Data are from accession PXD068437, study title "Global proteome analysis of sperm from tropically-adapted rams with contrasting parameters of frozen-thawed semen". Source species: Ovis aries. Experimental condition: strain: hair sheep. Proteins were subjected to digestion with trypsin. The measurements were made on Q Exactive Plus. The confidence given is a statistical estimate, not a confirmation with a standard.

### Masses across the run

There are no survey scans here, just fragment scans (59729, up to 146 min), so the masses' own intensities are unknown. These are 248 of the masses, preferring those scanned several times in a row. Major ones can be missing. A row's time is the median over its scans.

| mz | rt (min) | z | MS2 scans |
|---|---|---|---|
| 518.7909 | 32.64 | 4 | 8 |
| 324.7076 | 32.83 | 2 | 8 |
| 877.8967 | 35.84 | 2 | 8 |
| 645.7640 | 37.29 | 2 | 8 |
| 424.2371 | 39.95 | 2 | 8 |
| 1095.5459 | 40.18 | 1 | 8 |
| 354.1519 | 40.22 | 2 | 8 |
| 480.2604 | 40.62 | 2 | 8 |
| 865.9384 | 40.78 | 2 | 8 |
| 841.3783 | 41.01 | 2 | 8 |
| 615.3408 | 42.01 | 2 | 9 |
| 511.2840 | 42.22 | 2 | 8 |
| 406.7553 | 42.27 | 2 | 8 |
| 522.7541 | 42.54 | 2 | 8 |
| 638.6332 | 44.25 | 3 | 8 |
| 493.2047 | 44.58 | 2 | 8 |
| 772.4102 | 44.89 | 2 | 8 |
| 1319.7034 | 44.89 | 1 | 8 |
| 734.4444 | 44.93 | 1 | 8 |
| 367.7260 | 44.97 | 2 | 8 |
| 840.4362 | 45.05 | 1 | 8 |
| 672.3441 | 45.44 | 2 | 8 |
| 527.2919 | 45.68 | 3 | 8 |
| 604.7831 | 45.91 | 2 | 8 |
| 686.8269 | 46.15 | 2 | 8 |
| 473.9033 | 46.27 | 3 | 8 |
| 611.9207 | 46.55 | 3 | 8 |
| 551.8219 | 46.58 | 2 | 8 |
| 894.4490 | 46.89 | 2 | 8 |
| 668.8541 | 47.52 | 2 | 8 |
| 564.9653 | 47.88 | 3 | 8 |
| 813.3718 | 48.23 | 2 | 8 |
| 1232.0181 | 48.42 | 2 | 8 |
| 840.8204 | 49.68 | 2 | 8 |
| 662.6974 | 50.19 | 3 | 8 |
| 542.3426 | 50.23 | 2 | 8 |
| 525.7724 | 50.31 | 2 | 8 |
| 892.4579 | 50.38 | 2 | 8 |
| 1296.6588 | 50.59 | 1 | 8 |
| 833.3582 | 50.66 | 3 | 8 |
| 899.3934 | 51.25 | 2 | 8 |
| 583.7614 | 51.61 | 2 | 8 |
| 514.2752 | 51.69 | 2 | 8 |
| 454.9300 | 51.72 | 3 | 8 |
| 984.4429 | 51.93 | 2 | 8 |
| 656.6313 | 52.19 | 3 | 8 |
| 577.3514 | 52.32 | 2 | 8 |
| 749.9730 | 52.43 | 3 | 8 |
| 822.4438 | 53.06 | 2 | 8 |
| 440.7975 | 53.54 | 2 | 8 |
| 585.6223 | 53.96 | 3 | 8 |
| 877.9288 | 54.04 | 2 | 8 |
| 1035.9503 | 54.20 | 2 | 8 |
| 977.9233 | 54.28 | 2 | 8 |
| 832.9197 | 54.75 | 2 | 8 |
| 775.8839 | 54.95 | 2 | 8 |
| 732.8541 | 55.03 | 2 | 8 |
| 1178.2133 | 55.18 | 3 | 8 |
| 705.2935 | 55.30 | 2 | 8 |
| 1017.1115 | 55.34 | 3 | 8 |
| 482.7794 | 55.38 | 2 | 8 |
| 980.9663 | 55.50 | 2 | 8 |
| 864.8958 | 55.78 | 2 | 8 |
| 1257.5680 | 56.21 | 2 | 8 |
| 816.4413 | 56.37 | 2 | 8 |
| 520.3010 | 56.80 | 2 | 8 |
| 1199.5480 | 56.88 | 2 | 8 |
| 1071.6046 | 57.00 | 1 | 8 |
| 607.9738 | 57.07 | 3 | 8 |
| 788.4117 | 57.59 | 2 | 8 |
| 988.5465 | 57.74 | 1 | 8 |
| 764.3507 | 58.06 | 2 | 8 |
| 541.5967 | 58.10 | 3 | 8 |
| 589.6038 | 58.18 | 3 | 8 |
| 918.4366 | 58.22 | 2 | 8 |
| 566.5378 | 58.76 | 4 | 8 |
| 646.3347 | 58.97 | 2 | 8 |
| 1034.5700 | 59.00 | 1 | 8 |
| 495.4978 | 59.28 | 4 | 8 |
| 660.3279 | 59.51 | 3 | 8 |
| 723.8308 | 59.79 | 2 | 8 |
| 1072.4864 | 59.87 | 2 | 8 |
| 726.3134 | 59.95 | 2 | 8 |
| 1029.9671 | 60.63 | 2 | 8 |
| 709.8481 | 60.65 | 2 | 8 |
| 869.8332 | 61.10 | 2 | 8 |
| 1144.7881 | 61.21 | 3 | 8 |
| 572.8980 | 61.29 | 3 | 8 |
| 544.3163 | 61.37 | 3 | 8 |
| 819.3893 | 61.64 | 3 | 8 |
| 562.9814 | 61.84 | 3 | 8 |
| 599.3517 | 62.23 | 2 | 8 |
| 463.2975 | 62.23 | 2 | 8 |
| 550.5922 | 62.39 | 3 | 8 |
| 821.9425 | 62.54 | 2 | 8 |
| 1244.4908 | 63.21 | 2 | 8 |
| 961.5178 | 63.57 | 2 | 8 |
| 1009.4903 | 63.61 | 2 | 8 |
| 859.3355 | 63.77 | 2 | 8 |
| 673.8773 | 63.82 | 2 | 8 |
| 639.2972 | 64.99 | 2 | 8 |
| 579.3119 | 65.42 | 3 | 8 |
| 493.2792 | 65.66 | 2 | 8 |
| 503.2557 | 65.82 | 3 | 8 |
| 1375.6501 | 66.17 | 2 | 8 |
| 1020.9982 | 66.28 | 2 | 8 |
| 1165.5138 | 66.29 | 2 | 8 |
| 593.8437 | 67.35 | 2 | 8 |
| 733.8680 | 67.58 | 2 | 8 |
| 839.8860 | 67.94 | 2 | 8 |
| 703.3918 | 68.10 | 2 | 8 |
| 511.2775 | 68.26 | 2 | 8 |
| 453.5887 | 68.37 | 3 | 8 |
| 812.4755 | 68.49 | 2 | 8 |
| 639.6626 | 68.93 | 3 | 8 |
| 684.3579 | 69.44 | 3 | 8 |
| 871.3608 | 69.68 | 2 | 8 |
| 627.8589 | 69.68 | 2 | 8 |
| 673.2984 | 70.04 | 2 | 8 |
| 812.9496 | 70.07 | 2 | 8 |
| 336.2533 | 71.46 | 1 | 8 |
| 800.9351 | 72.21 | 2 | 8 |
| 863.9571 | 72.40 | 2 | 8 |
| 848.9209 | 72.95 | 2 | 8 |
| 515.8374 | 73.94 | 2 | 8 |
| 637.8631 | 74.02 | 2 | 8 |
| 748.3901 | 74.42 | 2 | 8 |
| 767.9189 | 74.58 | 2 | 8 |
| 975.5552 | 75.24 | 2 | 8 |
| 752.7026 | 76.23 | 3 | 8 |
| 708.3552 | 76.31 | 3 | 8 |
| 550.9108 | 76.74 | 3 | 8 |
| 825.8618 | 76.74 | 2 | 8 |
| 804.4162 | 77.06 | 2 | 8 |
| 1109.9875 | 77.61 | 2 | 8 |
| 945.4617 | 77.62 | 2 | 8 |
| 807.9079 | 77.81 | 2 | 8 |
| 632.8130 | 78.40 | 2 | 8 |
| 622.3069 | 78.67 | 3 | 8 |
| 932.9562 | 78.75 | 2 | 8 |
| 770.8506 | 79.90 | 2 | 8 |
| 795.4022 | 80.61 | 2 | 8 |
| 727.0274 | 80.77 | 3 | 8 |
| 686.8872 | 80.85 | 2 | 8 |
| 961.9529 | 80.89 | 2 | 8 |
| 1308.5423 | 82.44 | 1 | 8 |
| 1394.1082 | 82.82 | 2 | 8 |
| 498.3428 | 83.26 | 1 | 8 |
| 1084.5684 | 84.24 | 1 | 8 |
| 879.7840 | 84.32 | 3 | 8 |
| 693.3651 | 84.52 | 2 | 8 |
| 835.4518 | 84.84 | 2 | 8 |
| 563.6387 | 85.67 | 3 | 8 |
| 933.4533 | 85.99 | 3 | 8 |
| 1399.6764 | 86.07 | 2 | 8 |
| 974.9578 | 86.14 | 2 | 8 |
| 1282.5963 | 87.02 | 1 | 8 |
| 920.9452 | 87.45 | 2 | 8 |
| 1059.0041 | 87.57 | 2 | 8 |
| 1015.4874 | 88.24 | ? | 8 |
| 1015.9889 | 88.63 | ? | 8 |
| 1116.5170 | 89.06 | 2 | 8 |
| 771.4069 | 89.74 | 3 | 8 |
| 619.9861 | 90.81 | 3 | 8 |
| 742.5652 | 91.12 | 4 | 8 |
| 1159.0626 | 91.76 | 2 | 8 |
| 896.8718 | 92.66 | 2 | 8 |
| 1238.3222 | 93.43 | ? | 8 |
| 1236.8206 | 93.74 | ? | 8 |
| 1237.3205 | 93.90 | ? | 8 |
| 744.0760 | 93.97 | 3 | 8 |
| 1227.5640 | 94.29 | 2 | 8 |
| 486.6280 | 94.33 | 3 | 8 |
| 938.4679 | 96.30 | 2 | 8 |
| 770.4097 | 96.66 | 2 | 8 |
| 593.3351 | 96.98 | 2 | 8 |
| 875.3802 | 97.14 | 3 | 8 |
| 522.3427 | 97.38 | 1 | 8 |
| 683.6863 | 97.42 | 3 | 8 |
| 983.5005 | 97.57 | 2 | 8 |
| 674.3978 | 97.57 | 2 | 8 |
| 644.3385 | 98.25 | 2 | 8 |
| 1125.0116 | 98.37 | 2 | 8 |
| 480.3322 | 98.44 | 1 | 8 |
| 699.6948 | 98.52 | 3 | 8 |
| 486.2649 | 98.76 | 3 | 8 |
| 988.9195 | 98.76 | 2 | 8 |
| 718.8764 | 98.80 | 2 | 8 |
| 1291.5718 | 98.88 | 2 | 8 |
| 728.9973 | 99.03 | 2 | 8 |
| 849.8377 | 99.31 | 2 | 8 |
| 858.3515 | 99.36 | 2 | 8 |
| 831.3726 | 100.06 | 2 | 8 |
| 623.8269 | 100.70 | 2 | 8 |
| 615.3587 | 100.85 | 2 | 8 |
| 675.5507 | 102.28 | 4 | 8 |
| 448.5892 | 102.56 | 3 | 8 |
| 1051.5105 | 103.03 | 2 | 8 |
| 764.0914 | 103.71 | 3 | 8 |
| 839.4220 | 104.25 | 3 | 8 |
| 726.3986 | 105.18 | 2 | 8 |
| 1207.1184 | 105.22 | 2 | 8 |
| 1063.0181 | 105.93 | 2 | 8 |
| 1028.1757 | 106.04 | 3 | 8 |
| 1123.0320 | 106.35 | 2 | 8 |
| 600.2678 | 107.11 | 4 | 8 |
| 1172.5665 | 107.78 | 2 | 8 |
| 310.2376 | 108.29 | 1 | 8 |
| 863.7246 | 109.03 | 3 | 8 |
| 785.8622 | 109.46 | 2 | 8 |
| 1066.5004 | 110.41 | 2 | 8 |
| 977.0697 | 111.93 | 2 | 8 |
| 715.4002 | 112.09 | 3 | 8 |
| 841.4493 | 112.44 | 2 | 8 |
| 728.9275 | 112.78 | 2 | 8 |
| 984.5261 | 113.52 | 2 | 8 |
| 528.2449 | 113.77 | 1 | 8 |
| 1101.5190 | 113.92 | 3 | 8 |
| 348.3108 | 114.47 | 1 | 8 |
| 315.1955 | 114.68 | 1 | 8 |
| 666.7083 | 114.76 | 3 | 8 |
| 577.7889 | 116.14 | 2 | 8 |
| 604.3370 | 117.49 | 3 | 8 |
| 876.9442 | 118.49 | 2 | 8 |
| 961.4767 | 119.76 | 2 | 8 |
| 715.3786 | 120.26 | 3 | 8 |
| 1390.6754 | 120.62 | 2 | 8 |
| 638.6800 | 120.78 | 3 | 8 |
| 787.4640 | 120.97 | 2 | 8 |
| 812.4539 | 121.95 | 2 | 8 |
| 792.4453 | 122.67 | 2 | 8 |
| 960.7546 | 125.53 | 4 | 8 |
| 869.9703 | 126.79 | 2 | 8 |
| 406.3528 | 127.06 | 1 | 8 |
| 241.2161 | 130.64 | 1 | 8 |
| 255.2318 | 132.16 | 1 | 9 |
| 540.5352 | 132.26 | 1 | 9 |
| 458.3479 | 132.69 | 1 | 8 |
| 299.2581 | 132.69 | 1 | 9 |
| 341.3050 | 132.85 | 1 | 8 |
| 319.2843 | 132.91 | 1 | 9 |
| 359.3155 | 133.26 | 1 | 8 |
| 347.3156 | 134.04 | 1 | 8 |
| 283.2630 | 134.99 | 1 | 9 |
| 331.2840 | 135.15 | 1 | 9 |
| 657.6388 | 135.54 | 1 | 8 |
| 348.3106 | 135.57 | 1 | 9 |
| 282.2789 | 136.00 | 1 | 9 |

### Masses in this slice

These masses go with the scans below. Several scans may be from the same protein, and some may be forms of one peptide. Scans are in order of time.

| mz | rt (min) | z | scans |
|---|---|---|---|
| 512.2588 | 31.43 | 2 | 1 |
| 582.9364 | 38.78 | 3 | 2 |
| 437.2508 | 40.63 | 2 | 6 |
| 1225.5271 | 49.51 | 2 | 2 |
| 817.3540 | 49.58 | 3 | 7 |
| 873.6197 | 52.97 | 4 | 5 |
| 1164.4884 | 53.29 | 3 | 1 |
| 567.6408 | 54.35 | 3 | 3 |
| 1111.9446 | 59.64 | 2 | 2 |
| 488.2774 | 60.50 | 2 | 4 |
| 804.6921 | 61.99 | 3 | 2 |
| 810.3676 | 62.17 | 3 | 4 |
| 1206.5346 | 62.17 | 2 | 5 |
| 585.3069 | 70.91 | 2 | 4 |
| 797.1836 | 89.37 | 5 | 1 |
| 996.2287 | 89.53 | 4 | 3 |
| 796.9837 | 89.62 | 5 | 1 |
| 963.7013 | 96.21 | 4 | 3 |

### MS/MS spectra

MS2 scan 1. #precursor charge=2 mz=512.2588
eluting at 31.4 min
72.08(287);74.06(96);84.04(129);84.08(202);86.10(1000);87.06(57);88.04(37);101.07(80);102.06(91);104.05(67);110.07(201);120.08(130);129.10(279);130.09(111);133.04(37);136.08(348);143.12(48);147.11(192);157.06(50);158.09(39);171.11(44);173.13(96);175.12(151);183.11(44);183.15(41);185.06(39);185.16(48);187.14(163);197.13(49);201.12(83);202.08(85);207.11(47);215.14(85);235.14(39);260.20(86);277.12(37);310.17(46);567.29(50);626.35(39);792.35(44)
Peptide: SNNATFEIK
Match confidence: toss-up
Alternative assignments: none
Source protein: Pyruvate dehydrogenase E1 component subunit alpha (JEQ12_017274, A0A836A3Q5), if the peptide is right
Fragment ions: 86.10 -> Imm-L/I; 129.10 -> y1-18; 84.08 -> Imm-K-17; 147.11 -> y1; 120.08 -> Imm-F; 84.04 -> Imm-E-18; 130.09 -> y1-17; 74.06 -> Imm-T; 102.06 -> Imm-E; 260.20 -> y2; 202.08 -> b2; 87.06 -> Imm-N; 310.17 -> y5-18(2+); 185.06 -> b2-17

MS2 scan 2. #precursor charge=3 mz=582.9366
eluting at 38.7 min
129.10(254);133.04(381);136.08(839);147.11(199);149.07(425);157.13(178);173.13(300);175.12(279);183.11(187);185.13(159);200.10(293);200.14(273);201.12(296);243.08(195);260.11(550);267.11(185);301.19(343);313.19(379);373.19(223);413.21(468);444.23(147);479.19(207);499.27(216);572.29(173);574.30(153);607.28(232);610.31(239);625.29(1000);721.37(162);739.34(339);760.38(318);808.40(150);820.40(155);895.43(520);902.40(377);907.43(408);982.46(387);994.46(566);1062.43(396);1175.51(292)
Peptide: MQLAQLC[Carbamidomethyl]YNPDHEK
Match confidence: near certain
Alternative assignments: none
Source protein: Glutathione S-transferase mu 3 (GSTM3, A0AC11B7L1)
Fragment ions: 625.29 -> y5; 136.08 -> Imm-Y; 260.11 -> b2; 413.21 -> y3; 1062.43 -> y8; 133.04 -> Imm-C(cam); 313.19 -> internal-QLA; 902.40 -> y7; 739.34 -> y6; 200.10 -> internal-AQ; 1175.51 -> y9; 129.10 -> y1-18; 607.28 -> y5-18; 373.19 -> b3; 479.19 -> internal-PDHE; 147.11 -> y1; 243.08 -> b2-17; 267.11 -> internal-HE; 157.13 -> internal-LA-28; 572.29 -> b5; 185.13 -> internal-LA; 444.23 -> b4

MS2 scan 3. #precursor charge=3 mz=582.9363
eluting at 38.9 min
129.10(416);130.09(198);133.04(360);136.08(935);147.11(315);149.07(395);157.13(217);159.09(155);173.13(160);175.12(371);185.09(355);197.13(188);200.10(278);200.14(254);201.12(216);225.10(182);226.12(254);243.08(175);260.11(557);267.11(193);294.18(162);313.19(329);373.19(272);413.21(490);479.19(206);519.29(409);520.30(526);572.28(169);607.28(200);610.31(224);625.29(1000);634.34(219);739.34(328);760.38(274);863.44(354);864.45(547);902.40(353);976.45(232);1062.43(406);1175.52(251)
The same precursor as scan 2 and at about the same time. The peaks in common include that scan's b5, y1, y3, y5, y6, y7, y8 and y9.
Peptide: MQLAQLC[Carbamidomethyl]YNPDHEK
Match confidence: near certain
Alternative assignments: none
Source protein: Glutathione S-transferase mu 3 (GSTM3, A0AC11B7L1)
Fragment ions: 625.29 -> y5; 136.08 -> Imm-Y; 260.11 -> b2; 413.21 -> y3; 129.10 -> y1-18; 1062.43 -> y8; 133.04 -> Imm-C(cam); 902.40 -> y7; 313.19 -> internal-QLA; 739.34 -> y6; 147.11 -> y1; 200.10 -> internal-AQ; 373.19 -> b3; 1175.52 -> y9; 479.19 -> internal-PDHE; 607.28 -> y5-18; 130.09 -> y1-17; 267.11 -> internal-HE; 243.08 -> b2-17; 572.28 -> b5

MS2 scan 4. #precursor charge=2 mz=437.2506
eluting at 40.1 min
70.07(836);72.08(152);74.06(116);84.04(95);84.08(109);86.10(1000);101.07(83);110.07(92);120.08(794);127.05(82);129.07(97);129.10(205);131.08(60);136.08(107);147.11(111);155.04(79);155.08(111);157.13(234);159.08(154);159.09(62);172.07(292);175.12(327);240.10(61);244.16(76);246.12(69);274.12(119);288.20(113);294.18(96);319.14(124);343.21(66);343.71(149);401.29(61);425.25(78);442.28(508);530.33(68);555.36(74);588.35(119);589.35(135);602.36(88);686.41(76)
Peptide: GNFIPGLR
Match confidence: near certain
Alternative assignments: none
Source protein: Pyruvate dehydrogenase E1 component subunit alpha (JEQ12_017274, A0A836A3Q5)
Fragment ions: 86.10 -> Imm-L/I; 70.07 -> Imm-P; 120.08 -> Imm-F; 442.28 -> y4; 175.12 -> y1; 172.07 -> b2; 319.14 -> b3; 288.20 -> y2; 155.08 -> internal-PG; 155.04 -> b2-17; 425.25 -> y4-17; 555.36 -> y5; 343.21 -> y6-17(2+)

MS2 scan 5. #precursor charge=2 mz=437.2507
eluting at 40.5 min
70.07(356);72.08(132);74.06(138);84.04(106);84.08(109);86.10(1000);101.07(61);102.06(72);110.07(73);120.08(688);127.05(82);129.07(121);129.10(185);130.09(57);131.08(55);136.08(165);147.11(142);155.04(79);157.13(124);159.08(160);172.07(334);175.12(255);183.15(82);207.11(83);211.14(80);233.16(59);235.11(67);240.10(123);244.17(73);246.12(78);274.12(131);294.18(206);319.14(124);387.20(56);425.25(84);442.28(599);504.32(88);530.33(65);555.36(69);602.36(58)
Same precursor as scan 4 and at about the same time. The peaks in common include that scan's b2, b3, y1, y4 and y5.
Peptide: GNFIPGLR
Match confidence: near certain
Alternative assignments: none
Source protein: Pyruvate dehydrogenase E1 component subunit alpha (JEQ12_017274, A0A836A3Q5)
Fragment ions: 86.10 -> Imm-L/I; 120.08 -> Imm-F; 442.28 -> y4; 70.07 -> Imm-P; 172.07 -> b2; 175.12 -> y1; 319.14 -> b3; 425.25 -> y4-17; 183.15 -> internal-IP-28; 211.14 -> internal-IP; 155.04 -> b2-17; 555.36 -> y5

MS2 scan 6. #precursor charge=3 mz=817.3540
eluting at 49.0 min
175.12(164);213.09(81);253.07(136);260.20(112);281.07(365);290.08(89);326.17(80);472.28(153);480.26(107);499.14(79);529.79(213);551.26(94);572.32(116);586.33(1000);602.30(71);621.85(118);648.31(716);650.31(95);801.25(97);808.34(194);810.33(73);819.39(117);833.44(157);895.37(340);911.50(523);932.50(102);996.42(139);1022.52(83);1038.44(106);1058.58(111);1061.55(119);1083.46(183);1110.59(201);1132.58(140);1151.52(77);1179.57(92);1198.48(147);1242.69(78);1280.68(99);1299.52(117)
Peptide: VKDC[Carbamidomethyl]VFC[Carbamidomethyl]ELTDSTSC[Carbamidomethyl]PGTSMR
Match confidence: near certain
Alternative assignments: none
Source protein: Sperm acrosome associated 4 (SPACA4, A0AC11BX73)
Fragment ions: 648.31 -> y6; 895.37 -> y8; 808.34 -> y7; 1083.46 -> y10; 175.12 -> y1; 1198.48 -> y11; 996.42 -> y9; 1299.52 -> y12; 1038.44 -> b8; 551.26 -> y5; 326.17 -> b3-17; 1151.52 -> b9; 602.30 -> b5

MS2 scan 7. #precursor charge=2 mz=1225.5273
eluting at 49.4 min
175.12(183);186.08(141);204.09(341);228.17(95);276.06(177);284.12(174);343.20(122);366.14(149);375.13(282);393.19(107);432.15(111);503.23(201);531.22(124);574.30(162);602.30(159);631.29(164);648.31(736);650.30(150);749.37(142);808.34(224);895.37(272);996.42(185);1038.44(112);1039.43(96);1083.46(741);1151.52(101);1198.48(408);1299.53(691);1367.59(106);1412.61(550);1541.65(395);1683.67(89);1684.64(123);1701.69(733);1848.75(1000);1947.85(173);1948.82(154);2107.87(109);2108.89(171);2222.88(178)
The same neutral mass as scan 6, at another charge and at about the same time. Recurring here: scan 6's y1, y6, y7, y8, y9, y10, y11 and y12.
Peptide: VKDC[Carbamidomethyl]VFC[Carbamidomethyl]ELTDSTSC[Carbamidomethyl]PGTSMR
Match confidence: near certain
Alternative assignments: none
Source protein: Sperm acrosome associated 4 (SPACA4, A0AC11BX73)
Fragment ions: 1848.75 -> y16; 1083.46 -> y10; 648.31 -> y6; 1701.69 -> y15; 1299.53 -> y12; 1412.61 -> y13; 1198.48 -> y11; 1541.65 -> y14; 375.13 -> internal-DC[Carbamidomethyl]V; 895.37 -> y8; 808.34 -> y7; 503.23 -> b4; 996.42 -> y9; 175.12 -> y1; 2222.88 -> y19; 276.06 -> internal-DC[Carbamidomethyl]; 2108.89 -> y18+i; 631.29 -> y6-17; 574.30 -> a5; 602.30 -> b5; 749.37 -> b6; 1684.64 -> y15-17; 343.20 -> b3; 1038.44 -> b8; 2107.87 -> y18; 393.19 -> y3; 1367.59 -> b11; 1151.52 -> b9; 228.17 -> b2; 1683.67 -> y15-18

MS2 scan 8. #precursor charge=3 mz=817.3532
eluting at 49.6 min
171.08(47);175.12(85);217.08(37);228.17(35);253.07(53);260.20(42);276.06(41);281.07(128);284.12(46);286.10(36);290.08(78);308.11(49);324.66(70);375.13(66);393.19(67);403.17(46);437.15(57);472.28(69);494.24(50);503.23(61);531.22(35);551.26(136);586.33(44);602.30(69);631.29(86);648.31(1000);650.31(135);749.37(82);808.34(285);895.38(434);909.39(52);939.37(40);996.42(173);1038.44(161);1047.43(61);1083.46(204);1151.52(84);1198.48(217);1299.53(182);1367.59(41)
The same neutral mass as scan 7, in a different charge state and at about the same time. The peaks in common include that scan's y3, y6, y7, y8, y9, y10, y11 and y12.
Peptide: VKDC[Carbamidomethyl]VFC[Carbamidomethyl]ELTDSTSC[Carbamidomethyl]PGTSMR
Match confidence: near certain
Alternative assignments: none
Source protein: Sperm acrosome associated 4 (SPACA4, A0AC11BX73)
Fragment ions: 648.31 -> y6; 895.38 -> y8; 808.34 -> y7; 1198.48 -> y11; 1083.46 -> y10; 1299.53 -> y12; 996.42 -> y9; 1038.44 -> b8; 551.26 -> y5; 631.29 -> y6-17; 175.12 -> y1; 1151.52 -> b9; 749.37 -> b6; 290.08 -> internal-C[Carbamidomethyl]E; 324.66 -> y6(2+); 602.30 -> b5; 393.19 -> y3; 375.13 -> internal-DC[Carbamidomethyl]V; 503.23 -> b4; 437.15 -> internal-FC[Carbamidomethyl]E; 909.39 -> b7; 494.24 -> y4; 308.11 -> internal-FC[Carbamidomethyl]; 403.17 -> internal-C[Carbamidomethyl]EL; 276.06 -> internal-DC[Carbamidomethyl]; 1367.59 -> b11; 217.08 -> internal-TD; 228.17 -> b2

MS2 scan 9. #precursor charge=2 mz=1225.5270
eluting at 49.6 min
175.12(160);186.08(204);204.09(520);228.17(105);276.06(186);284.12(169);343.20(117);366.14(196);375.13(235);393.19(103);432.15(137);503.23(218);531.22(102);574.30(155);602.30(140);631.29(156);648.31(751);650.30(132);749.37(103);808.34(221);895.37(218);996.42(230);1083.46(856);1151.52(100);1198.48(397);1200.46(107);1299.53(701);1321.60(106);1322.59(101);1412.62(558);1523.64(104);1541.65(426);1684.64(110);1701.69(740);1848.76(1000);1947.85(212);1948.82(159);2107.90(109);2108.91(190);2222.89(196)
The same precursor as scan 7 and at about the same time. Recurring here: scan 7's y10, y11, y12, y13, y14, y15, y16 and y19.
Peptide: VKDC[Carbamidomethyl]VFC[Carbamidomethyl]ELTDSTSC[Carbamidomethyl]PGTSMR
Match confidence: near certain
Alternative assignments: none
Source protein: Sperm acrosome associated 4 (SPACA4, A0AC11BX73)
Fragment ions: 1848.76 -> y16; 1083.46 -> y10; 648.31 -> y6; 1701.69 -> y15; 1299.53 -> y12; 1412.62 -> y13; 1541.65 -> y14; 1198.48 -> y11; 375.13 -> internal-DC[Carbamidomethyl]V; 996.42 -> y9; 808.34 -> y7; 503.23 -> b4; 895.37 -> y8; 1947.85 -> y17; 2222.89 -> y19; 276.06 -> internal-DC[Carbamidomethyl]; 175.12 -> y1; 631.29 -> y6-17; 574.30 -> a5; 602.30 -> b5; 343.20 -> b3; 1684.64 -> y15-17; 228.17 -> b2; 1523.64 -> y14-18; 749.37 -> b6; 393.19 -> y3; 1151.52 -> b9

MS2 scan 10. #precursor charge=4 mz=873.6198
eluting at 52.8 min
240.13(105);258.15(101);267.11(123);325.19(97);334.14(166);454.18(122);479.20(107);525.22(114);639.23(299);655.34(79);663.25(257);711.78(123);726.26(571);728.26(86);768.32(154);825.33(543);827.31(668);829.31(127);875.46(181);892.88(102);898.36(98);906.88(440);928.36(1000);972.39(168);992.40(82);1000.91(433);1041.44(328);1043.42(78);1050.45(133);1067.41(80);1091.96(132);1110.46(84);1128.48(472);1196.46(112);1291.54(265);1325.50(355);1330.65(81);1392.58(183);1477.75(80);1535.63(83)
Peptide: GC[Carbamidomethyl]VHATSC[Carbamidomethyl]GHEEPINYMGVTYSLTTSC[Carbamidomethyl]C[Carbamidomethyl]SGR
Match confidence: near certain
Alternative assignments: none
Source protein: Sperm acrosome associated 4 (SPACA4, A0AC11BX73)
Fragment ions: 928.36 -> y8; 827.31 -> y7; 726.26 -> y6; 1128.48 -> y10; 906.88 -> b16(2+); 1000.91 -> b18(2+); 1325.50 -> b12; 1041.44 -> y9; 639.23 -> y5; 1291.54 -> y11; 663.25 -> b12(2+); 1392.58 -> y12; 972.39 -> b17(2+); 768.32 -> b14(2+); 1050.45 -> b19(2+); 1091.96 -> b20-18(2+); 267.11 -> internal-HE; 711.78 -> b13(2+); 454.18 -> b4; 525.22 -> b5; 1196.46 -> b11; 479.20 -> y4; 240.13 -> internal-GVT-18; 258.15 -> internal-GVT; 898.36 -> b16-17(2+); 325.19 -> internal-PIN; 1110.46 -> y10-18; 1535.63 -> b14; 992.40 -> b18-17(2+); 1067.41 -> b10

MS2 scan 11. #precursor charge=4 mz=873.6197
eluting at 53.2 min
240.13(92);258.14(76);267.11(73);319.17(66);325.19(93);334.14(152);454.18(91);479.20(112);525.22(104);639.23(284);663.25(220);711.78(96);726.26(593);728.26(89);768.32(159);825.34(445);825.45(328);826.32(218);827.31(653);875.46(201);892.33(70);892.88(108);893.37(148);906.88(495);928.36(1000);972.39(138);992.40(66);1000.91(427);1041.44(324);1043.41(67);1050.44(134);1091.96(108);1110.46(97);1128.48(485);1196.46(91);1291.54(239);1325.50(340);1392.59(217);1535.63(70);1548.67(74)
Same precursor as scan 10 and at about the same time. Shared peaks include scan 10's y5, y6, y7, y8, y9, y10, y11 and y12.
Peptide: GC[Carbamidomethyl]VHATSC[Carbamidomethyl]GHEEPINYMGVTYSLTTSC[Carbamidomethyl]C[Carbamidomethyl]SGR
Match confidence: near certain
Alternative assignments: none
Source protein: Sperm acrosome associated 4 (SPACA4, A0AC11BX73)
Fragment ions: 928.36 -> y8; 827.31 -> y7; 726.26 -> y6; 906.88 -> b16(2+); 1128.48 -> y10; 825.34 -> b15(2+); 1000.91 -> b18(2+); 1325.50 -> b12; 1041.44 -> y9; 639.23 -> y5; 1291.54 -> y11; 663.25 -> b12(2+); 1392.59 -> y12; 768.32 -> b14(2+); 972.39 -> b17(2+); 1050.44 -> b19(2+); 479.20 -> y4; 1091.96 -> b20-18(2+); 525.22 -> b5; 1110.46 -> y10-18; 711.78 -> b13(2+); 325.19 -> internal-PIN; 240.13 -> internal-GVT-18; 1196.46 -> b11; 454.18 -> b4; 258.14 -> internal-GVT; 1548.67 -> y14; 267.11 -> internal-HE; 1535.63 -> b14; 992.40 -> b18-17(2+); 319.17 -> y3

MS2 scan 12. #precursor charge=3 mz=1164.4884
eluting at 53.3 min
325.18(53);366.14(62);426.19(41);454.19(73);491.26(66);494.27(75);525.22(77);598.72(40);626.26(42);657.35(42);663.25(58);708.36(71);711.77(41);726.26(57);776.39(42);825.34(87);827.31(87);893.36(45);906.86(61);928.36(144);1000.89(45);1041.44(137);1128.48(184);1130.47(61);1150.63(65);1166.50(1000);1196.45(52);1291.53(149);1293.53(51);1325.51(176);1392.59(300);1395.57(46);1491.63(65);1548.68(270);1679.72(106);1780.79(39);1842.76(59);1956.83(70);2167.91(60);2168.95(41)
Same neutral mass as scan 11, in a different charge state and at about the same time. The peaks in common include that scan's y6, y7, y8, y9, y10, y11, y12 and y14.
Peptide: GC[Carbamidomethyl]VHATSC[Carbamidomethyl]GHEEPINYMGVTYSLTTSC[Carbamidomethyl]C[Carbamidomethyl]SGR
Match confidence: near certain
Alternative assignments: none
Source protein: Sperm acrosome associated 4 (SPACA4, A0AC11BX73)
Fragment ions: 1392.59 -> y12; 1548.68 -> y14; 1128.48 -> y10; 1325.51 -> b12; 1291.53 -> y11; 928.36 -> y8; 1041.44 -> y9; 1679.72 -> y15; 825.34 -> b15(2+); 827.31 -> y7; 525.22 -> b5; 454.19 -> b4; 1956.83 -> y17; 1491.63 -> y13; 906.86 -> b16(2+); 1842.76 -> y16; 663.25 -> b12(2+); 726.26 -> y6; 325.18 -> internal-PIN; 1196.45 -> b11; 1000.89 -> b18(2+); 626.26 -> b6; 426.19 -> a4; 711.77 -> b13(2+); 598.72 -> b11(2+)

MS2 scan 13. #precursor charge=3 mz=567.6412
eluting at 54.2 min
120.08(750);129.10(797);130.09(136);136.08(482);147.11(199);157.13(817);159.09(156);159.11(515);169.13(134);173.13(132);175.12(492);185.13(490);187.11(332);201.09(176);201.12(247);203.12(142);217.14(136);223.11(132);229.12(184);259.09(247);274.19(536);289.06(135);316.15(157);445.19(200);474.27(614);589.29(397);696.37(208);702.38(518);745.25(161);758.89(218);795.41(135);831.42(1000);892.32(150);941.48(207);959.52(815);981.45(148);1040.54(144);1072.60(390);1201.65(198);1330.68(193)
Peptide: LASVEELKEIDAEVR
Match confidence: near certain
Alternative assignments: none
Source protein: Pyruvate dehydrogenase E1 component subunit alpha (JEQ12_017274, A0A836A3Q5)
Fragment ions: 831.42 -> y7; 157.13 -> a2; 959.52 -> y8; 474.27 -> y4; 274.19 -> y2; 702.38 -> y6; 159.11 -> internal-SV-28; 175.12 -> y1; 185.13 -> b2; 589.29 -> y5; 1072.60 -> y9; 187.11 -> internal-SV; 259.09 -> internal-EE; 201.12 -> internal-VE-28; 758.89 -> y13(2+); 445.19 -> internal-SVEE; 1201.65 -> y10; 1330.68 -> y11; 229.12 -> internal-VE; 201.09 -> internal-AE; 316.15 -> internal-SVE

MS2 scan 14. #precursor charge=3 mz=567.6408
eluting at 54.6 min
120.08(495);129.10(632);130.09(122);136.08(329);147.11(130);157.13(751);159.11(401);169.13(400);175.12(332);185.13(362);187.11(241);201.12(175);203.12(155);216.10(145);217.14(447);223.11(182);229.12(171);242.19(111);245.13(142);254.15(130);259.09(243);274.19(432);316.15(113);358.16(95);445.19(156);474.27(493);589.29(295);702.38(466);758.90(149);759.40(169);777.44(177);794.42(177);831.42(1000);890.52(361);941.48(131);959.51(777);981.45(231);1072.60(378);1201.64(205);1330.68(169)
The same precursor as scan 13 and at about the same time. The peaks in common include that scan's y5, y6, y7, y8, y9, y10, y11 and y13(2+).
Peptide: LASVEELKEIDAEVR
Match confidence: near certain
Alternative assignments: none
Source protein: Pyruvate dehydrogenase E1 component subunit alpha (JEQ12_017274, A0A836A3Q5)
Fragment ions: 831.42 -> y7; 959.51 -> y8; 157.13 -> a2; 474.27 -> y4; 702.38 -> y6; 274.19 -> y2; 159.11 -> internal-SV-28; 1072.60 -> y9; 185.13 -> b2; 175.12 -> y1; 589.29 -> y5; 259.09 -> internal-EE; 187.11 -> internal-SV; 1201.64 -> y10; 794.42 -> y14(2+); 201.12 -> internal-VE-28; 229.12 -> internal-VE; 1330.68 -> y11; 759.40 -> y13(2+)+i; 445.19 -> internal-SVEE; 758.90 -> y13(2+); 254.15 -> b3-18; 316.15 -> internal-SVE; 242.19 -> internal-LK; 358.16 -> internal-VEE

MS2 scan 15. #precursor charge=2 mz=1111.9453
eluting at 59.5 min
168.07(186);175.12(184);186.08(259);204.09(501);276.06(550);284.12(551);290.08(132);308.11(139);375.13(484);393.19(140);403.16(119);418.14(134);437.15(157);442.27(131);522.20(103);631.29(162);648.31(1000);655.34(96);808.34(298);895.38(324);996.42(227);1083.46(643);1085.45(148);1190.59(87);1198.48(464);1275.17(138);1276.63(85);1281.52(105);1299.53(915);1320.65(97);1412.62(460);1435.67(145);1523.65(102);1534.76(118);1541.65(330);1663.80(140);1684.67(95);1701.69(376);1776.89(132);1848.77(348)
Compared with scan 8, this peptide measures about 227.16 Da lighter. The peaks in common include scan 8's y3, y6, y7, y8, y9, y10, y11 and y12. Shifted by that mass: that scan's b4 to 276.06 (b2 here), b5 to 375.13 (b3 here), b6 to 522.20 (b4 here).
Peptide: DC[Carbamidomethyl]VFC[Carbamidomethyl]ELTDSTSC[Carbamidomethyl]PGTSMR
Match confidence: near certain
Alternative assignments: none
Source protein: Sperm acrosome associated 4 (SPACA4, A0AC11BX73)
Fragment ions: 648.31 -> y6; 1299.53 -> y12; 1083.46 -> y10; 276.06 -> b2; 375.13 -> b3; 1198.48 -> y11; 1412.62 -> y13; 1701.69 -> y15; 1848.77 -> y16; 1541.65 -> y14; 895.38 -> y8; 808.34 -> y7; 996.42 -> y9; 175.12 -> y1; 631.29 -> y6-17; 437.15 -> internal-FC[Carbamidomethyl]E; 393.19 -> y3; 308.11 -> internal-FC[Carbamidomethyl]; 290.08 -> internal-C[Carbamidomethyl]E; 403.16 -> internal-C[Carbamidomethyl]EL; 1281.52 -> y12-18; 522.20 -> b4; 1523.65 -> y14-18; 1684.67 -> y15-17

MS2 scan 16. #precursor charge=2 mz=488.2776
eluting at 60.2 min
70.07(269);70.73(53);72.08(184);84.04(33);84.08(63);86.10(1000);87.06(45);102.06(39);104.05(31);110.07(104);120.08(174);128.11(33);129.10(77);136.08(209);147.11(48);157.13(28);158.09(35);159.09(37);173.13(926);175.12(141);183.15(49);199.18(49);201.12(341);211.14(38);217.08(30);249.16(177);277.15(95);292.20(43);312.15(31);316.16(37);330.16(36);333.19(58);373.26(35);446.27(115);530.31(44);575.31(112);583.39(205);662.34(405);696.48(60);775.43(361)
Peptide: SILSELTGR
Match confidence: near certain
Alternative assignments: none
Source protein: Pyruvate dehydrogenase E1 component subunit alpha (JEQ12_017274, A0A836A3Q5)
Fragment ions: 86.10 -> Imm-L/I; 173.13 -> a2; 662.34 -> y6; 775.43 -> y7; 201.12 -> b2; 175.12 -> y1; 446.27 -> y4; 575.31 -> y5; 333.19 -> y3; 102.06 -> Imm-E; 316.16 -> y3-17; 330.16 -> internal-LSE; 158.09 -> y1-17; 84.04 -> Imm-E-18; 312.15 -> internal-LSE-18; 217.08 -> internal-SE

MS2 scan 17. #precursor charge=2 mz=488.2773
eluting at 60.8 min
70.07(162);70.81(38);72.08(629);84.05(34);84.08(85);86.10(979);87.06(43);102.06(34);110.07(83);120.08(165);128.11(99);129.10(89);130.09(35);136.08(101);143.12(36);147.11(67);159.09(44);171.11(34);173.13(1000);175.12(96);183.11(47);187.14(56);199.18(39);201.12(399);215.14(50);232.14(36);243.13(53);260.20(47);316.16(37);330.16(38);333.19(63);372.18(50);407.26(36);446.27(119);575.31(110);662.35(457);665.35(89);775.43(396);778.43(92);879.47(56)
The same precursor as scan 16. Recurring here: that scan's b2, y1, y3, y4, y5, y6 and y7.
Peptide: SILSELTGR
Match confidence: near certain
Alternative assignments: none
Source protein: Pyruvate dehydrogenase E1 component subunit alpha (JEQ12_017274, A0A836A3Q5)
Fragment ions: 173.13 -> a2; 86.10 -> Imm-L/I; 662.35 -> y6; 201.12 -> b2; 775.43 -> y7; 446.27 -> y4; 575.31 -> y5; 175.12 -> y1; 333.19 -> y3; 187.14 -> internal-LT-28; 243.13 -> internal-EL; 215.14 -> internal-LT; 183.11 -> b2-18; 330.16 -> internal-LSE; 316.16 -> y3-17; 232.14 -> y2; 102.06 -> Imm-E; 84.05 -> Imm-E-18

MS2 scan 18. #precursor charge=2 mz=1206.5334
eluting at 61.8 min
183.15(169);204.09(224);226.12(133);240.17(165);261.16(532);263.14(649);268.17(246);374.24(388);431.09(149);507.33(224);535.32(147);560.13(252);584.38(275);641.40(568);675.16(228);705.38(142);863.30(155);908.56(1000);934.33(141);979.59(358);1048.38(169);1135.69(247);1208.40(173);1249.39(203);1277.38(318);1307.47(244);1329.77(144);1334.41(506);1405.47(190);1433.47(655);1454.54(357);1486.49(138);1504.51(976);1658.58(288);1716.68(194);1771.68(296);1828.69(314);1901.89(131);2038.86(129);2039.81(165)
Peptide: C[Pyro-carbamidomethyl]GDDEDC[Carbamidomethyl]FTGHGVAPGIGPIINK
Match confidence: likely
Alternative assignments: none
Source protein: Sperm acrosome associated 4 (SPACA4, A0AC11BX73), if the peptide is right
Fragment ions: 908.56 -> y9; 1504.51 -> b14; 1433.47 -> b13; 641.40 -> y6; 261.16 -> y2; 1334.41 -> b12; 374.24 -> y3; 979.59 -> y10; 1277.38 -> b11; 1828.69 -> b18; 1771.68 -> b17; 1658.58 -> b16; 584.38 -> y5; 560.13 -> b5; 1135.69 -> y12; 268.17 -> internal-VAP; 675.16 -> b6; 1249.39 -> a11; 1405.47 -> a13; 431.09 -> b4; 535.32 -> internal-PGIGPI; 1329.77 -> y14; 1486.49 -> b14-18; 226.12 -> internal-APG

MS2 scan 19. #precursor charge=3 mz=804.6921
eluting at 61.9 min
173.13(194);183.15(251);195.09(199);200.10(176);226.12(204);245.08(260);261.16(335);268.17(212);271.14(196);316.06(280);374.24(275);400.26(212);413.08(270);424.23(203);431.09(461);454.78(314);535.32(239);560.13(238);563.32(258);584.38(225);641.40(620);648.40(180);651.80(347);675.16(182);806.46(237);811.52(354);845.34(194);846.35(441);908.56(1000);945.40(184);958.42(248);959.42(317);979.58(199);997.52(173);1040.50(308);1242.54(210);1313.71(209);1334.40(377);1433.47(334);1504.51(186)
Peptide: C[Pyro-carbamidomethyl]GDDEDC[Carbamidomethyl]FTGHGVAPGIGPIINK
Match confidence: likely
Alternative assignments: none
Source protein: Sperm acrosome associated 4 (SPACA4, A0AC11BX73), if the peptide is right
Fragment ions: 908.56 -> y9; 641.40 -> y6; 431.09 -> b4; 1334.40 -> b12; 261.16 -> y2; 1433.47 -> b13; 454.78 -> y9(2+); 316.06 -> b3; 374.24 -> y3; 413.08 -> b4-18; 245.08 -> internal-DE; 535.32 -> internal-PGIGPI; 560.13 -> b5; 584.38 -> y5; 268.17 -> internal-VAP; 226.12 -> internal-APG; 195.09 -> internal-GH; 1504.51 -> b14; 675.16 -> b6

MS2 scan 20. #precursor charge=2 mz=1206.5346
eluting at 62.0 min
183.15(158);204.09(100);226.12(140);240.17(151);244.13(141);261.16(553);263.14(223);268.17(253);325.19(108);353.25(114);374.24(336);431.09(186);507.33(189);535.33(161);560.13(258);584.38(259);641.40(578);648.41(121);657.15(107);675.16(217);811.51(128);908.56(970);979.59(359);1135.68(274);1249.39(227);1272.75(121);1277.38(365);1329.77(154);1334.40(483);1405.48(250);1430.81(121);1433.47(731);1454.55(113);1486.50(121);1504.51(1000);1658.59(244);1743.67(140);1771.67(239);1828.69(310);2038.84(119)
Peptide: C[Pyro-carbamidomethyl]GDDEDC[Carbamidomethyl]FTGHGVAPGIGPIINK
Match confidence: likely
Alternative assignments: none
Source protein: Sperm acrosome associated 4 (SPACA4, A0AC11BX73), if the peptide is right
Fragment ions: 1504.51 -> b14; 908.56 -> y9; 1433.47 -> b13; 641.40 -> y6; 261.16 -> y2; 1334.40 -> b12; 1277.38 -> b11; 979.59 -> y10; 374.24 -> y3; 1828.69 -> b18; 1135.68 -> y12; 584.38 -> y5; 560.13 -> b5; 268.17 -> internal-VAP; 1405.48 -> a13; 1658.59 -> b16; 1771.67 -> b17; 1249.39 -> a11; 675.16 -> b6; 431.09 -> b4; 535.33 -> internal-PGIGPI; 1329.77 -> y14; 244.13 -> y2-17; 226.12 -> internal-APG; 1743.67 -> a17; 811.51 -> y8; 1486.50 -> b14-18; 1430.81 -> y15; 2038.84 -> b20; 325.19 -> internal-GVAP; 657.15 -> b6-18

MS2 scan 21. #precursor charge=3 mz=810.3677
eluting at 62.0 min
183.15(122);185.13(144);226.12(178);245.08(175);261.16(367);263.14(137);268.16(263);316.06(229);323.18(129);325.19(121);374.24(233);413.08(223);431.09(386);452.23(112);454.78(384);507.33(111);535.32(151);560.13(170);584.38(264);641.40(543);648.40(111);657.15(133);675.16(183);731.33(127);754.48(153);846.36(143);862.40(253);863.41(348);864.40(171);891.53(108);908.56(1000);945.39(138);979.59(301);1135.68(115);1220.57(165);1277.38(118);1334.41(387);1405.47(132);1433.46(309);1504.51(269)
Peptide: C[Carbamidomethyl]GDDEDC[Carbamidomethyl]FTGHGVAPGIGPIINK
Match confidence: very likely
Alternative assignments: none
Source protein: Sperm acrosome associated 4 (SPACA4, A0AC11BX73)
Fragment ions: 908.56 -> y9; 641.40 -> y6; 454.78 -> y9(2+); 261.16 -> y2; 979.59 -> y10; 584.38 -> y5; 268.16 -> internal-VAP; 374.24 -> y3; 226.12 -> internal-APG; 754.48 -> y7; 535.32 -> internal-PGIGPI; 325.19 -> internal-GVAP; 1135.68 -> y12; 891.53 -> y9-17

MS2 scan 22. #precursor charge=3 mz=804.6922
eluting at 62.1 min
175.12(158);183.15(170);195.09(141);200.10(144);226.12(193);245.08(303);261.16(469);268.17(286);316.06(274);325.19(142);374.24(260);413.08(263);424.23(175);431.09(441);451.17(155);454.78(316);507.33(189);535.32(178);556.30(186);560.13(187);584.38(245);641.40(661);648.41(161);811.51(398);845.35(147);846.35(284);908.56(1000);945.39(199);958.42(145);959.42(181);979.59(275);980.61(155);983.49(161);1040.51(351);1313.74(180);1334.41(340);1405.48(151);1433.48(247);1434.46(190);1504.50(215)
Relative to scan 21, this peptide measures about 17.03 Da lighter. Shared peaks include that scan's y2, y3, y5, y6, y9, y9(2+) and y10.
Peptide: C[Pyro-carbamidomethyl]GDDEDC[Carbamidomethyl]FTGHGVAPGIGPIINK
Match confidence: likely
Alternative assignments: none
Source protein: Sperm acrosome associated 4 (SPACA4, A0AC11BX73), if the peptide is right
Fragment ions: 908.56 -> y9; 641.40 -> y6; 261.16 -> y2; 431.09 -> b4; 811.51 -> y8; 1334.41 -> b12; 454.78 -> y9(2+); 245.08 -> internal-DE; 268.17 -> internal-VAP; 979.59 -> y10; 316.06 -> b3; 413.08 -> b4-18; 374.24 -> y3; 1433.48 -> b13; 584.38 -> y5; 1504.50 -> b14; 226.12 -> internal-APG; 560.13 -> b5; 535.32 -> internal-PGIGPI; 1405.48 -> a13; 325.19 -> internal-GVAP; 195.09 -> internal-GH

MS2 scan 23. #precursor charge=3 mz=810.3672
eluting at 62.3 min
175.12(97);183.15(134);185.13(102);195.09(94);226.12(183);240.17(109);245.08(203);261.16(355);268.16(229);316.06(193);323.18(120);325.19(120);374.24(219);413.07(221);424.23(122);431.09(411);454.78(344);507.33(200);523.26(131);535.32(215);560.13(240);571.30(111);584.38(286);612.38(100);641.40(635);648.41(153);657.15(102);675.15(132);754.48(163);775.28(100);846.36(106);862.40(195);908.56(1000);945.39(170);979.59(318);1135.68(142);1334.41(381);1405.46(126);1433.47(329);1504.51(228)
The same precursor as scan 21 and at about the same time. Recurring here: that scan's y3, y5, y6, y7, y9, y9(2+), y10 and y12.
Peptide: C[Carbamidomethyl]GDDEDC[Carbamidomethyl]FTGHGVAPGIGPIINK
Match confidence: very likely
Alternative assignments: none
Source protein: Sperm acrosome associated 4 (SPACA4, A0AC11BX73)
Fragment ions: 908.56 -> y9; 641.40 -> y6; 261.16 -> y2; 454.78 -> y9(2+); 979.59 -> y10; 584.38 -> y5; 268.16 -> internal-VAP; 374.24 -> y3; 535.32 -> internal-PGIGPI; 226.12 -> internal-APG; 754.48 -> y7; 1135.68 -> y12; 325.19 -> internal-GVAP

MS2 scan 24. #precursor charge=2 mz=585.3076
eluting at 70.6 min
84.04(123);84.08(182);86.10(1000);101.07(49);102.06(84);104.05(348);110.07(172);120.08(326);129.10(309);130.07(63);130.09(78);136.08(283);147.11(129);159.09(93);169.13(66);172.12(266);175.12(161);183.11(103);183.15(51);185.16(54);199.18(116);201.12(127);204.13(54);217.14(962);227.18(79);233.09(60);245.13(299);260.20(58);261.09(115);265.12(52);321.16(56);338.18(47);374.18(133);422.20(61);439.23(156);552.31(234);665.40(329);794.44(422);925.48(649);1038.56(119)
Peptide: MLMELLTYR
Match confidence: near certain
Alternative assignments: none
Source protein: Pyruvate dehydrogenase E1 component subunit alpha (JEQ12_017274, A0A836A3Q5)
Fragment ions: 86.10 -> Imm-L/I; 217.14 -> a2; 925.48 -> y7; 794.44 -> y6; 104.05 -> Imm-M; 665.40 -> y5; 245.13 -> b2; 136.08 -> Imm-Y; 552.31 -> y4; 175.12 -> y1; 439.23 -> y3; 374.18 -> internal-LME; 84.04 -> Imm-E-18; 1038.56 -> y8; 199.18 -> internal-LL-28; 261.09 -> internal-ME; 102.06 -> Imm-E; 227.18 -> internal-LL; 422.20 -> y3-17; 233.09 -> internal-ME-28; 321.16 -> y2-17; 265.12 -> internal-TY; 338.18 -> y2

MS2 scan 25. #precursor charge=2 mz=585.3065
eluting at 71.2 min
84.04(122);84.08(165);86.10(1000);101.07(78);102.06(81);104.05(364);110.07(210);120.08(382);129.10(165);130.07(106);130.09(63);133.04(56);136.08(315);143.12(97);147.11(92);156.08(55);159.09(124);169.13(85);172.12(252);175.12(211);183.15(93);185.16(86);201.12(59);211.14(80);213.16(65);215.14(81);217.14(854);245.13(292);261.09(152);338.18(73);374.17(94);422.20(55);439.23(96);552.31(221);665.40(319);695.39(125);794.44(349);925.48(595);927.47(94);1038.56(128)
Same precursor as scan 24. The peaks in common include that scan's y1, y2, y3, y4, y5, y6, y7 and y8.
Peptide: MLMELLTYR
Match confidence: near certain
Alternative assignments: none
Source protein: Pyruvate dehydrogenase E1 component subunit alpha (JEQ12_017274, A0A836A3Q5)
Fragment ions: 86.10 -> Imm-L/I; 217.14 -> a2; 925.48 -> y7; 104.05 -> Imm-M; 794.44 -> y6; 665.40 -> y5; 136.08 -> Imm-Y; 245.13 -> b2; 552.31 -> y4; 175.12 -> y1; 261.09 -> internal-ME; 1038.56 -> y8; 84.04 -> Imm-E-18; 439.23 -> y3; 374.17 -> internal-LME; 215.14 -> internal-LT; 102.06 -> Imm-E; 338.18 -> y2; 422.20 -> y3-17

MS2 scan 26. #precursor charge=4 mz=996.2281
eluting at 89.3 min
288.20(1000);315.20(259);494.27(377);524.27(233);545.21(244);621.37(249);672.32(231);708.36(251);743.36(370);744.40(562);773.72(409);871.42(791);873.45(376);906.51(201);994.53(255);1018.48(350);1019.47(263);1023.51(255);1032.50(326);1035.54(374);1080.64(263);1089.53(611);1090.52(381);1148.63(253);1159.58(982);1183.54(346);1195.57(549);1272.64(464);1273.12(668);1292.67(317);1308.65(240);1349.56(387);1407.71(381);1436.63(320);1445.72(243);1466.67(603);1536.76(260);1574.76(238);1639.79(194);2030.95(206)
Peptide: KEIDDAAQFAMTDPEPPLEELGHHIYSSNPPFDIR selected as M+2
Match confidence: very likely
Alternative assignments: none
Source protein: Pyruvate dehydrogenase E1 component subunit alpha (JEQ12_017274, A0A836A3Q5)
Fragment ions: 288.20 -> y2; 1159.58 -> y20(2+); 871.42 -> b8; 1089.53 -> b10; 744.40 -> y6; 1195.57 -> y10; 1272.64 -> y22(2+); 743.36 -> b7; 1018.48 -> b9; 1032.50 -> y9; 1436.63 -> b13; 1445.72 -> y12; 1308.65 -> y11; 672.32 -> b6; 1639.79 -> y14

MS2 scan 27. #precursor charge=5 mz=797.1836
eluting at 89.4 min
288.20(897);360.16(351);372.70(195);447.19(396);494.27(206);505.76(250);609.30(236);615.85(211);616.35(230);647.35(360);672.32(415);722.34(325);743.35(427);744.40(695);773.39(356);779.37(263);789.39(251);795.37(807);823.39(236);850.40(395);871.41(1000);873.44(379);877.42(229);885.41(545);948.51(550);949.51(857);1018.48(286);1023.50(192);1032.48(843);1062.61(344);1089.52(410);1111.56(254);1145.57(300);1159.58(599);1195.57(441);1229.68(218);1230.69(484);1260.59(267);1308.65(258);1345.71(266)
Peptide: KEIDDAAQFAMTDPEPPLEELGHHIYSSNPPFDIR selected as M+2
Match confidence: very likely
Alternative assignments: none
Source protein: Pyruvate dehydrogenase E1 component subunit alpha (JEQ12_017274, A0A836A3Q5)
Fragment ions: 871.41 -> b8; 288.20 -> y2; 744.40 -> y6; 1159.58 -> y20(2+); 1195.57 -> y10; 743.35 -> b7; 672.32 -> b6; 1089.52 -> b10; 647.35 -> y5; 773.39 -> y20(3+); 360.16 -> internal-PFD; 1018.48 -> b9; 1308.65 -> y11; 372.70 -> y6(2+)

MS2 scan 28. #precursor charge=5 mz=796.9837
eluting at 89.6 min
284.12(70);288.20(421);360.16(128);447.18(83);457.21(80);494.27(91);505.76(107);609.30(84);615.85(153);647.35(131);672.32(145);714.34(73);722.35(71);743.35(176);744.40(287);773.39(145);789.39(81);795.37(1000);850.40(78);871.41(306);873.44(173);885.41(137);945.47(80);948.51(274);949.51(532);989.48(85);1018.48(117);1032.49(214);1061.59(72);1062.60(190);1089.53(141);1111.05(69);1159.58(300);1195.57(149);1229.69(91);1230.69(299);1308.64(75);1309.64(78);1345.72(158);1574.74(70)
Peptide: KEIDDAAQFAMTDPEPPLEELGHHIYSSNPPFDIR selected as M+1
Match confidence: very likely
Alternative assignments: none
Source protein: Pyruvate dehydrogenase E1 component subunit alpha (JEQ12_017274, A0A836A3Q5)
Fragment ions: 288.20 -> y2; 871.41 -> b8; 1159.58 -> y20(2+); 744.40 -> y6; 743.35 -> b7; 1195.57 -> y10; 773.39 -> y20(3+); 672.32 -> b6; 1089.53 -> b10; 647.35 -> y5; 360.16 -> internal-PFD; 1018.48 -> b9; 945.47 -> y8; 457.21 -> internal-PPFD; 1111.05 -> y19(2+)

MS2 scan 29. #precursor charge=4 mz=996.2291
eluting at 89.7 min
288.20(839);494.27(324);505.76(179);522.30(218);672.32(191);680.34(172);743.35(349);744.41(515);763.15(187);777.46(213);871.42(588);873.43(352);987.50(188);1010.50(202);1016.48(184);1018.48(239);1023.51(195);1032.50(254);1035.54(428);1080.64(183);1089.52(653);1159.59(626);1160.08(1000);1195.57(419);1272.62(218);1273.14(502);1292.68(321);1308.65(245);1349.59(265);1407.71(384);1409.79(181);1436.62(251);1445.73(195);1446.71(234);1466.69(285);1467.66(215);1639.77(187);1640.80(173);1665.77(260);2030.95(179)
Peptide: KEIDDAAQFAMTDPEPPLEELGHHIYSSNPPFDIR selected as M+2
Match confidence: very likely
Alternative assignments: none
Source protein: Pyruvate dehydrogenase E1 component subunit alpha (JEQ12_017274, A0A836A3Q5)
Fragment ions: 1160.08 -> y20(2+)+i; 288.20 -> y2; 1089.52 -> b10; 1159.59 -> y20(2+); 871.42 -> b8; 744.41 -> y6; 1195.57 -> y10; 743.35 -> b7; 1032.50 -> y9; 1436.62 -> b13; 1308.65 -> y11; 1018.48 -> b9; 1272.62 -> y22(2+); 1445.73 -> y12; 672.32 -> b6; 1639.77 -> y14

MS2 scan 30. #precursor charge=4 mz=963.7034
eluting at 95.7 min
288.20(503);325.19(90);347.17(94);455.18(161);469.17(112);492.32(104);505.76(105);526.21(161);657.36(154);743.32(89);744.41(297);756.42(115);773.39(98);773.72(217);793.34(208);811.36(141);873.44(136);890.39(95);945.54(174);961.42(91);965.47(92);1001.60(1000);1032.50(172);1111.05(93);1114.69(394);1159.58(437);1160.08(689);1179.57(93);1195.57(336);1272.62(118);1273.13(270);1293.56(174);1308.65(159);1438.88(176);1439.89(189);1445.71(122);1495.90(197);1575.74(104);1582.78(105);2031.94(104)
Peptide: EIDDAAQFAMTDPEPPLEELGHHIYSSNPPFDIR
Match confidence: very likely
Alternative assignments: none
Source protein: Pyruvate dehydrogenase E1 component subunit alpha (JEQ12_017274, A0A836A3Q5)
Fragment ions: 1160.08 -> y20(2+)+i; 288.20 -> y2; 1159.58 -> y20(2+); 1195.57 -> y10; 744.41 -> y6; 1273.13 -> y22(2+)+i; 773.72 -> y20(3+)+i; 1032.50 -> y9; 455.18 -> b4-18; 526.21 -> b5-18; 1308.65 -> y11; 1445.71 -> y12; 1272.62 -> y22(2+); 1582.78 -> y13; 773.39 -> y20(3+); 890.39 -> b8; 347.17 -> internal-AQF; 1111.05 -> y19(2+); 961.42 -> b9; 743.32 -> b7

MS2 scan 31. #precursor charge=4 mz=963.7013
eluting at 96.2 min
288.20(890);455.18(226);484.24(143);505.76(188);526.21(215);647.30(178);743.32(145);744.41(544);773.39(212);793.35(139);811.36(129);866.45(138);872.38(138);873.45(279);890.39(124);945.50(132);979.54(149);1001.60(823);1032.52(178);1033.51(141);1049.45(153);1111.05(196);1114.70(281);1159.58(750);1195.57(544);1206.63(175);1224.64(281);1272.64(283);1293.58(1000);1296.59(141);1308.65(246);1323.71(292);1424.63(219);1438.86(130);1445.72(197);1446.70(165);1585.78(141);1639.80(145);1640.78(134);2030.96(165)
Same precursor as scan 30 and at about the same time. Shared peaks include scan 30's y9, y10, y11, y12, y19(2+), y20(2+), y20(3+) and y22(2+).
Peptide: EIDDAAQFAMTDPEPPLEELGHHIYSSNPPFDIR
Match confidence: very likely
Alternative assignments: none
Source protein: Pyruvate dehydrogenase E1 component subunit alpha (JEQ12_017274, A0A836A3Q5)
Fragment ions: 288.20 -> y2; 1159.58 -> y20(2+); 744.41 -> y6; 1195.57 -> y10; 1272.64 -> y22(2+); 1308.65 -> y11; 455.18 -> b4-18; 526.21 -> b5-18; 773.39 -> y20(3+); 1445.72 -> y12; 1111.05 -> y19(2+); 1032.52 -> y9; 1639.80 -> y14; 743.32 -> b7; 872.38 -> b8-18; 890.39 -> b8

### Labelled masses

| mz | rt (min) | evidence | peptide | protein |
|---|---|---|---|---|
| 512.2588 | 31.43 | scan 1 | SNNATFEIK (only a guess) | Pyruvate dehydrogenase E1 component subunit alpha (A0A836A3Q5), if the peptide is right |
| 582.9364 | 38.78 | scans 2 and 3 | MQLAQLC[Carbamidomethyl]YNPDHEK | GSTM3 |
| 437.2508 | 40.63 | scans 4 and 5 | GNFIPGLR | Pyruvate dehydrogenase E1 component subunit alpha (A0A836A3Q5) |
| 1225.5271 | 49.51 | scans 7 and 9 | VKDC[Carbamidomethyl]VFC[Carbamidomethyl]ELTDSTSC[Carbamidomethyl]PGTSMR | SPACA4 |
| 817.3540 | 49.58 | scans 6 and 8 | VKDC[Carbamidomethyl]VFC[Carbamidomethyl]ELTDSTSC[Carbamidomethyl]PGTSMR | SPACA4 |
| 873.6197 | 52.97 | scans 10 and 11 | GC[Carbamidomethyl]VHATSC[Carbamidomethyl]GHEEPINYMGVTYSLTTSC[Carbamidomethyl]C[Carbamidomethyl]SGR | SPACA4 |
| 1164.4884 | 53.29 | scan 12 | GC[Carbamidomethyl]VHATSC[Carbamidomethyl]GHEEPINYMGVTYSLTTSC[Carbamidomethyl]C[Carbamidomethyl]SGR | SPACA4 |
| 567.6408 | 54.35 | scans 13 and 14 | LASVEELKEIDAEVR | Pyruvate dehydrogenase E1 component subunit alpha (A0A836A3Q5) |
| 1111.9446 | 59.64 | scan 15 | DC[Carbamidomethyl]VFC[Carbamidomethyl]ELTDSTSC[Carbamidomethyl]PGTSMR | SPACA4 |
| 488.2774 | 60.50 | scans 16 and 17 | SILSELTGR | Pyruvate dehydrogenase E1 component subunit alpha (A0A836A3Q5) |
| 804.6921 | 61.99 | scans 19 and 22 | C[Pyro-carbamidomethyl]GDDEDC[Carbamidomethyl]FTGHGVAPGIGPIINK (uncertain) | SPACA4, if the peptide is right |
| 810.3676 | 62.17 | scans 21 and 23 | C[Carbamidomethyl]GDDEDC[Carbamidomethyl]FTGHGVAPGIGPIINK | SPACA4 |
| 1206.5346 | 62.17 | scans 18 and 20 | C[Pyro-carbamidomethyl]GDDEDC[Carbamidomethyl]FTGHGVAPGIGPIINK (uncertain) | SPACA4, if the peptide is right |
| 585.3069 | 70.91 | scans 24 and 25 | MLMELLTYR | Pyruvate dehydrogenase E1 component subunit alpha (A0A836A3Q5) |
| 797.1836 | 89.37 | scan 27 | KEIDDAAQFAMTDPEPPLEELGHHIYSSNPPFDIR selected as M+2 | Pyruvate dehydrogenase E1 component subunit alpha (A0A836A3Q5) |
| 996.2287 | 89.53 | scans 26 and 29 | KEIDDAAQFAMTDPEPPLEELGHHIYSSNPPFDIR selected as M+2 | Pyruvate dehydrogenase E1 component subunit alpha (A0A836A3Q5) |
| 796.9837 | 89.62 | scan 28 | KEIDDAAQFAMTDPEPPLEELGHHIYSSNPPFDIR selected as M+1 | Pyruvate dehydrogenase E1 component subunit alpha (A0A836A3Q5) |
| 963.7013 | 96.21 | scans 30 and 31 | EIDDAAQFAMTDPEPPLEELGHHIYSSNPPFDIR | Pyruvate dehydrogenase E1 component subunit alpha (A0A836A3Q5) |

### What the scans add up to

- Scans 4, 5, 13, 14, 16, 17, 24, 25, 26, 27, 28, 29, 30 and 31: 6 peptides of Pyruvate dehydrogenase E1 component subunit alpha (JEQ12_017274, A0A836A3Q5). These scans cover residues 131-139, 244-251, 278-286 and 327-376 of its 388 residues. Scan 1 may belong here too.
- Scans 6, 7, 8, 9, 10, 11, 12, 15, 21 and 23: 4 peptides of Sperm acrosome associated 4 (SPACA4, A0AC11BX73). These scans cover residues 20-94 of its 126 residues. Scans 18, 19, 20 and 22 may belong here too.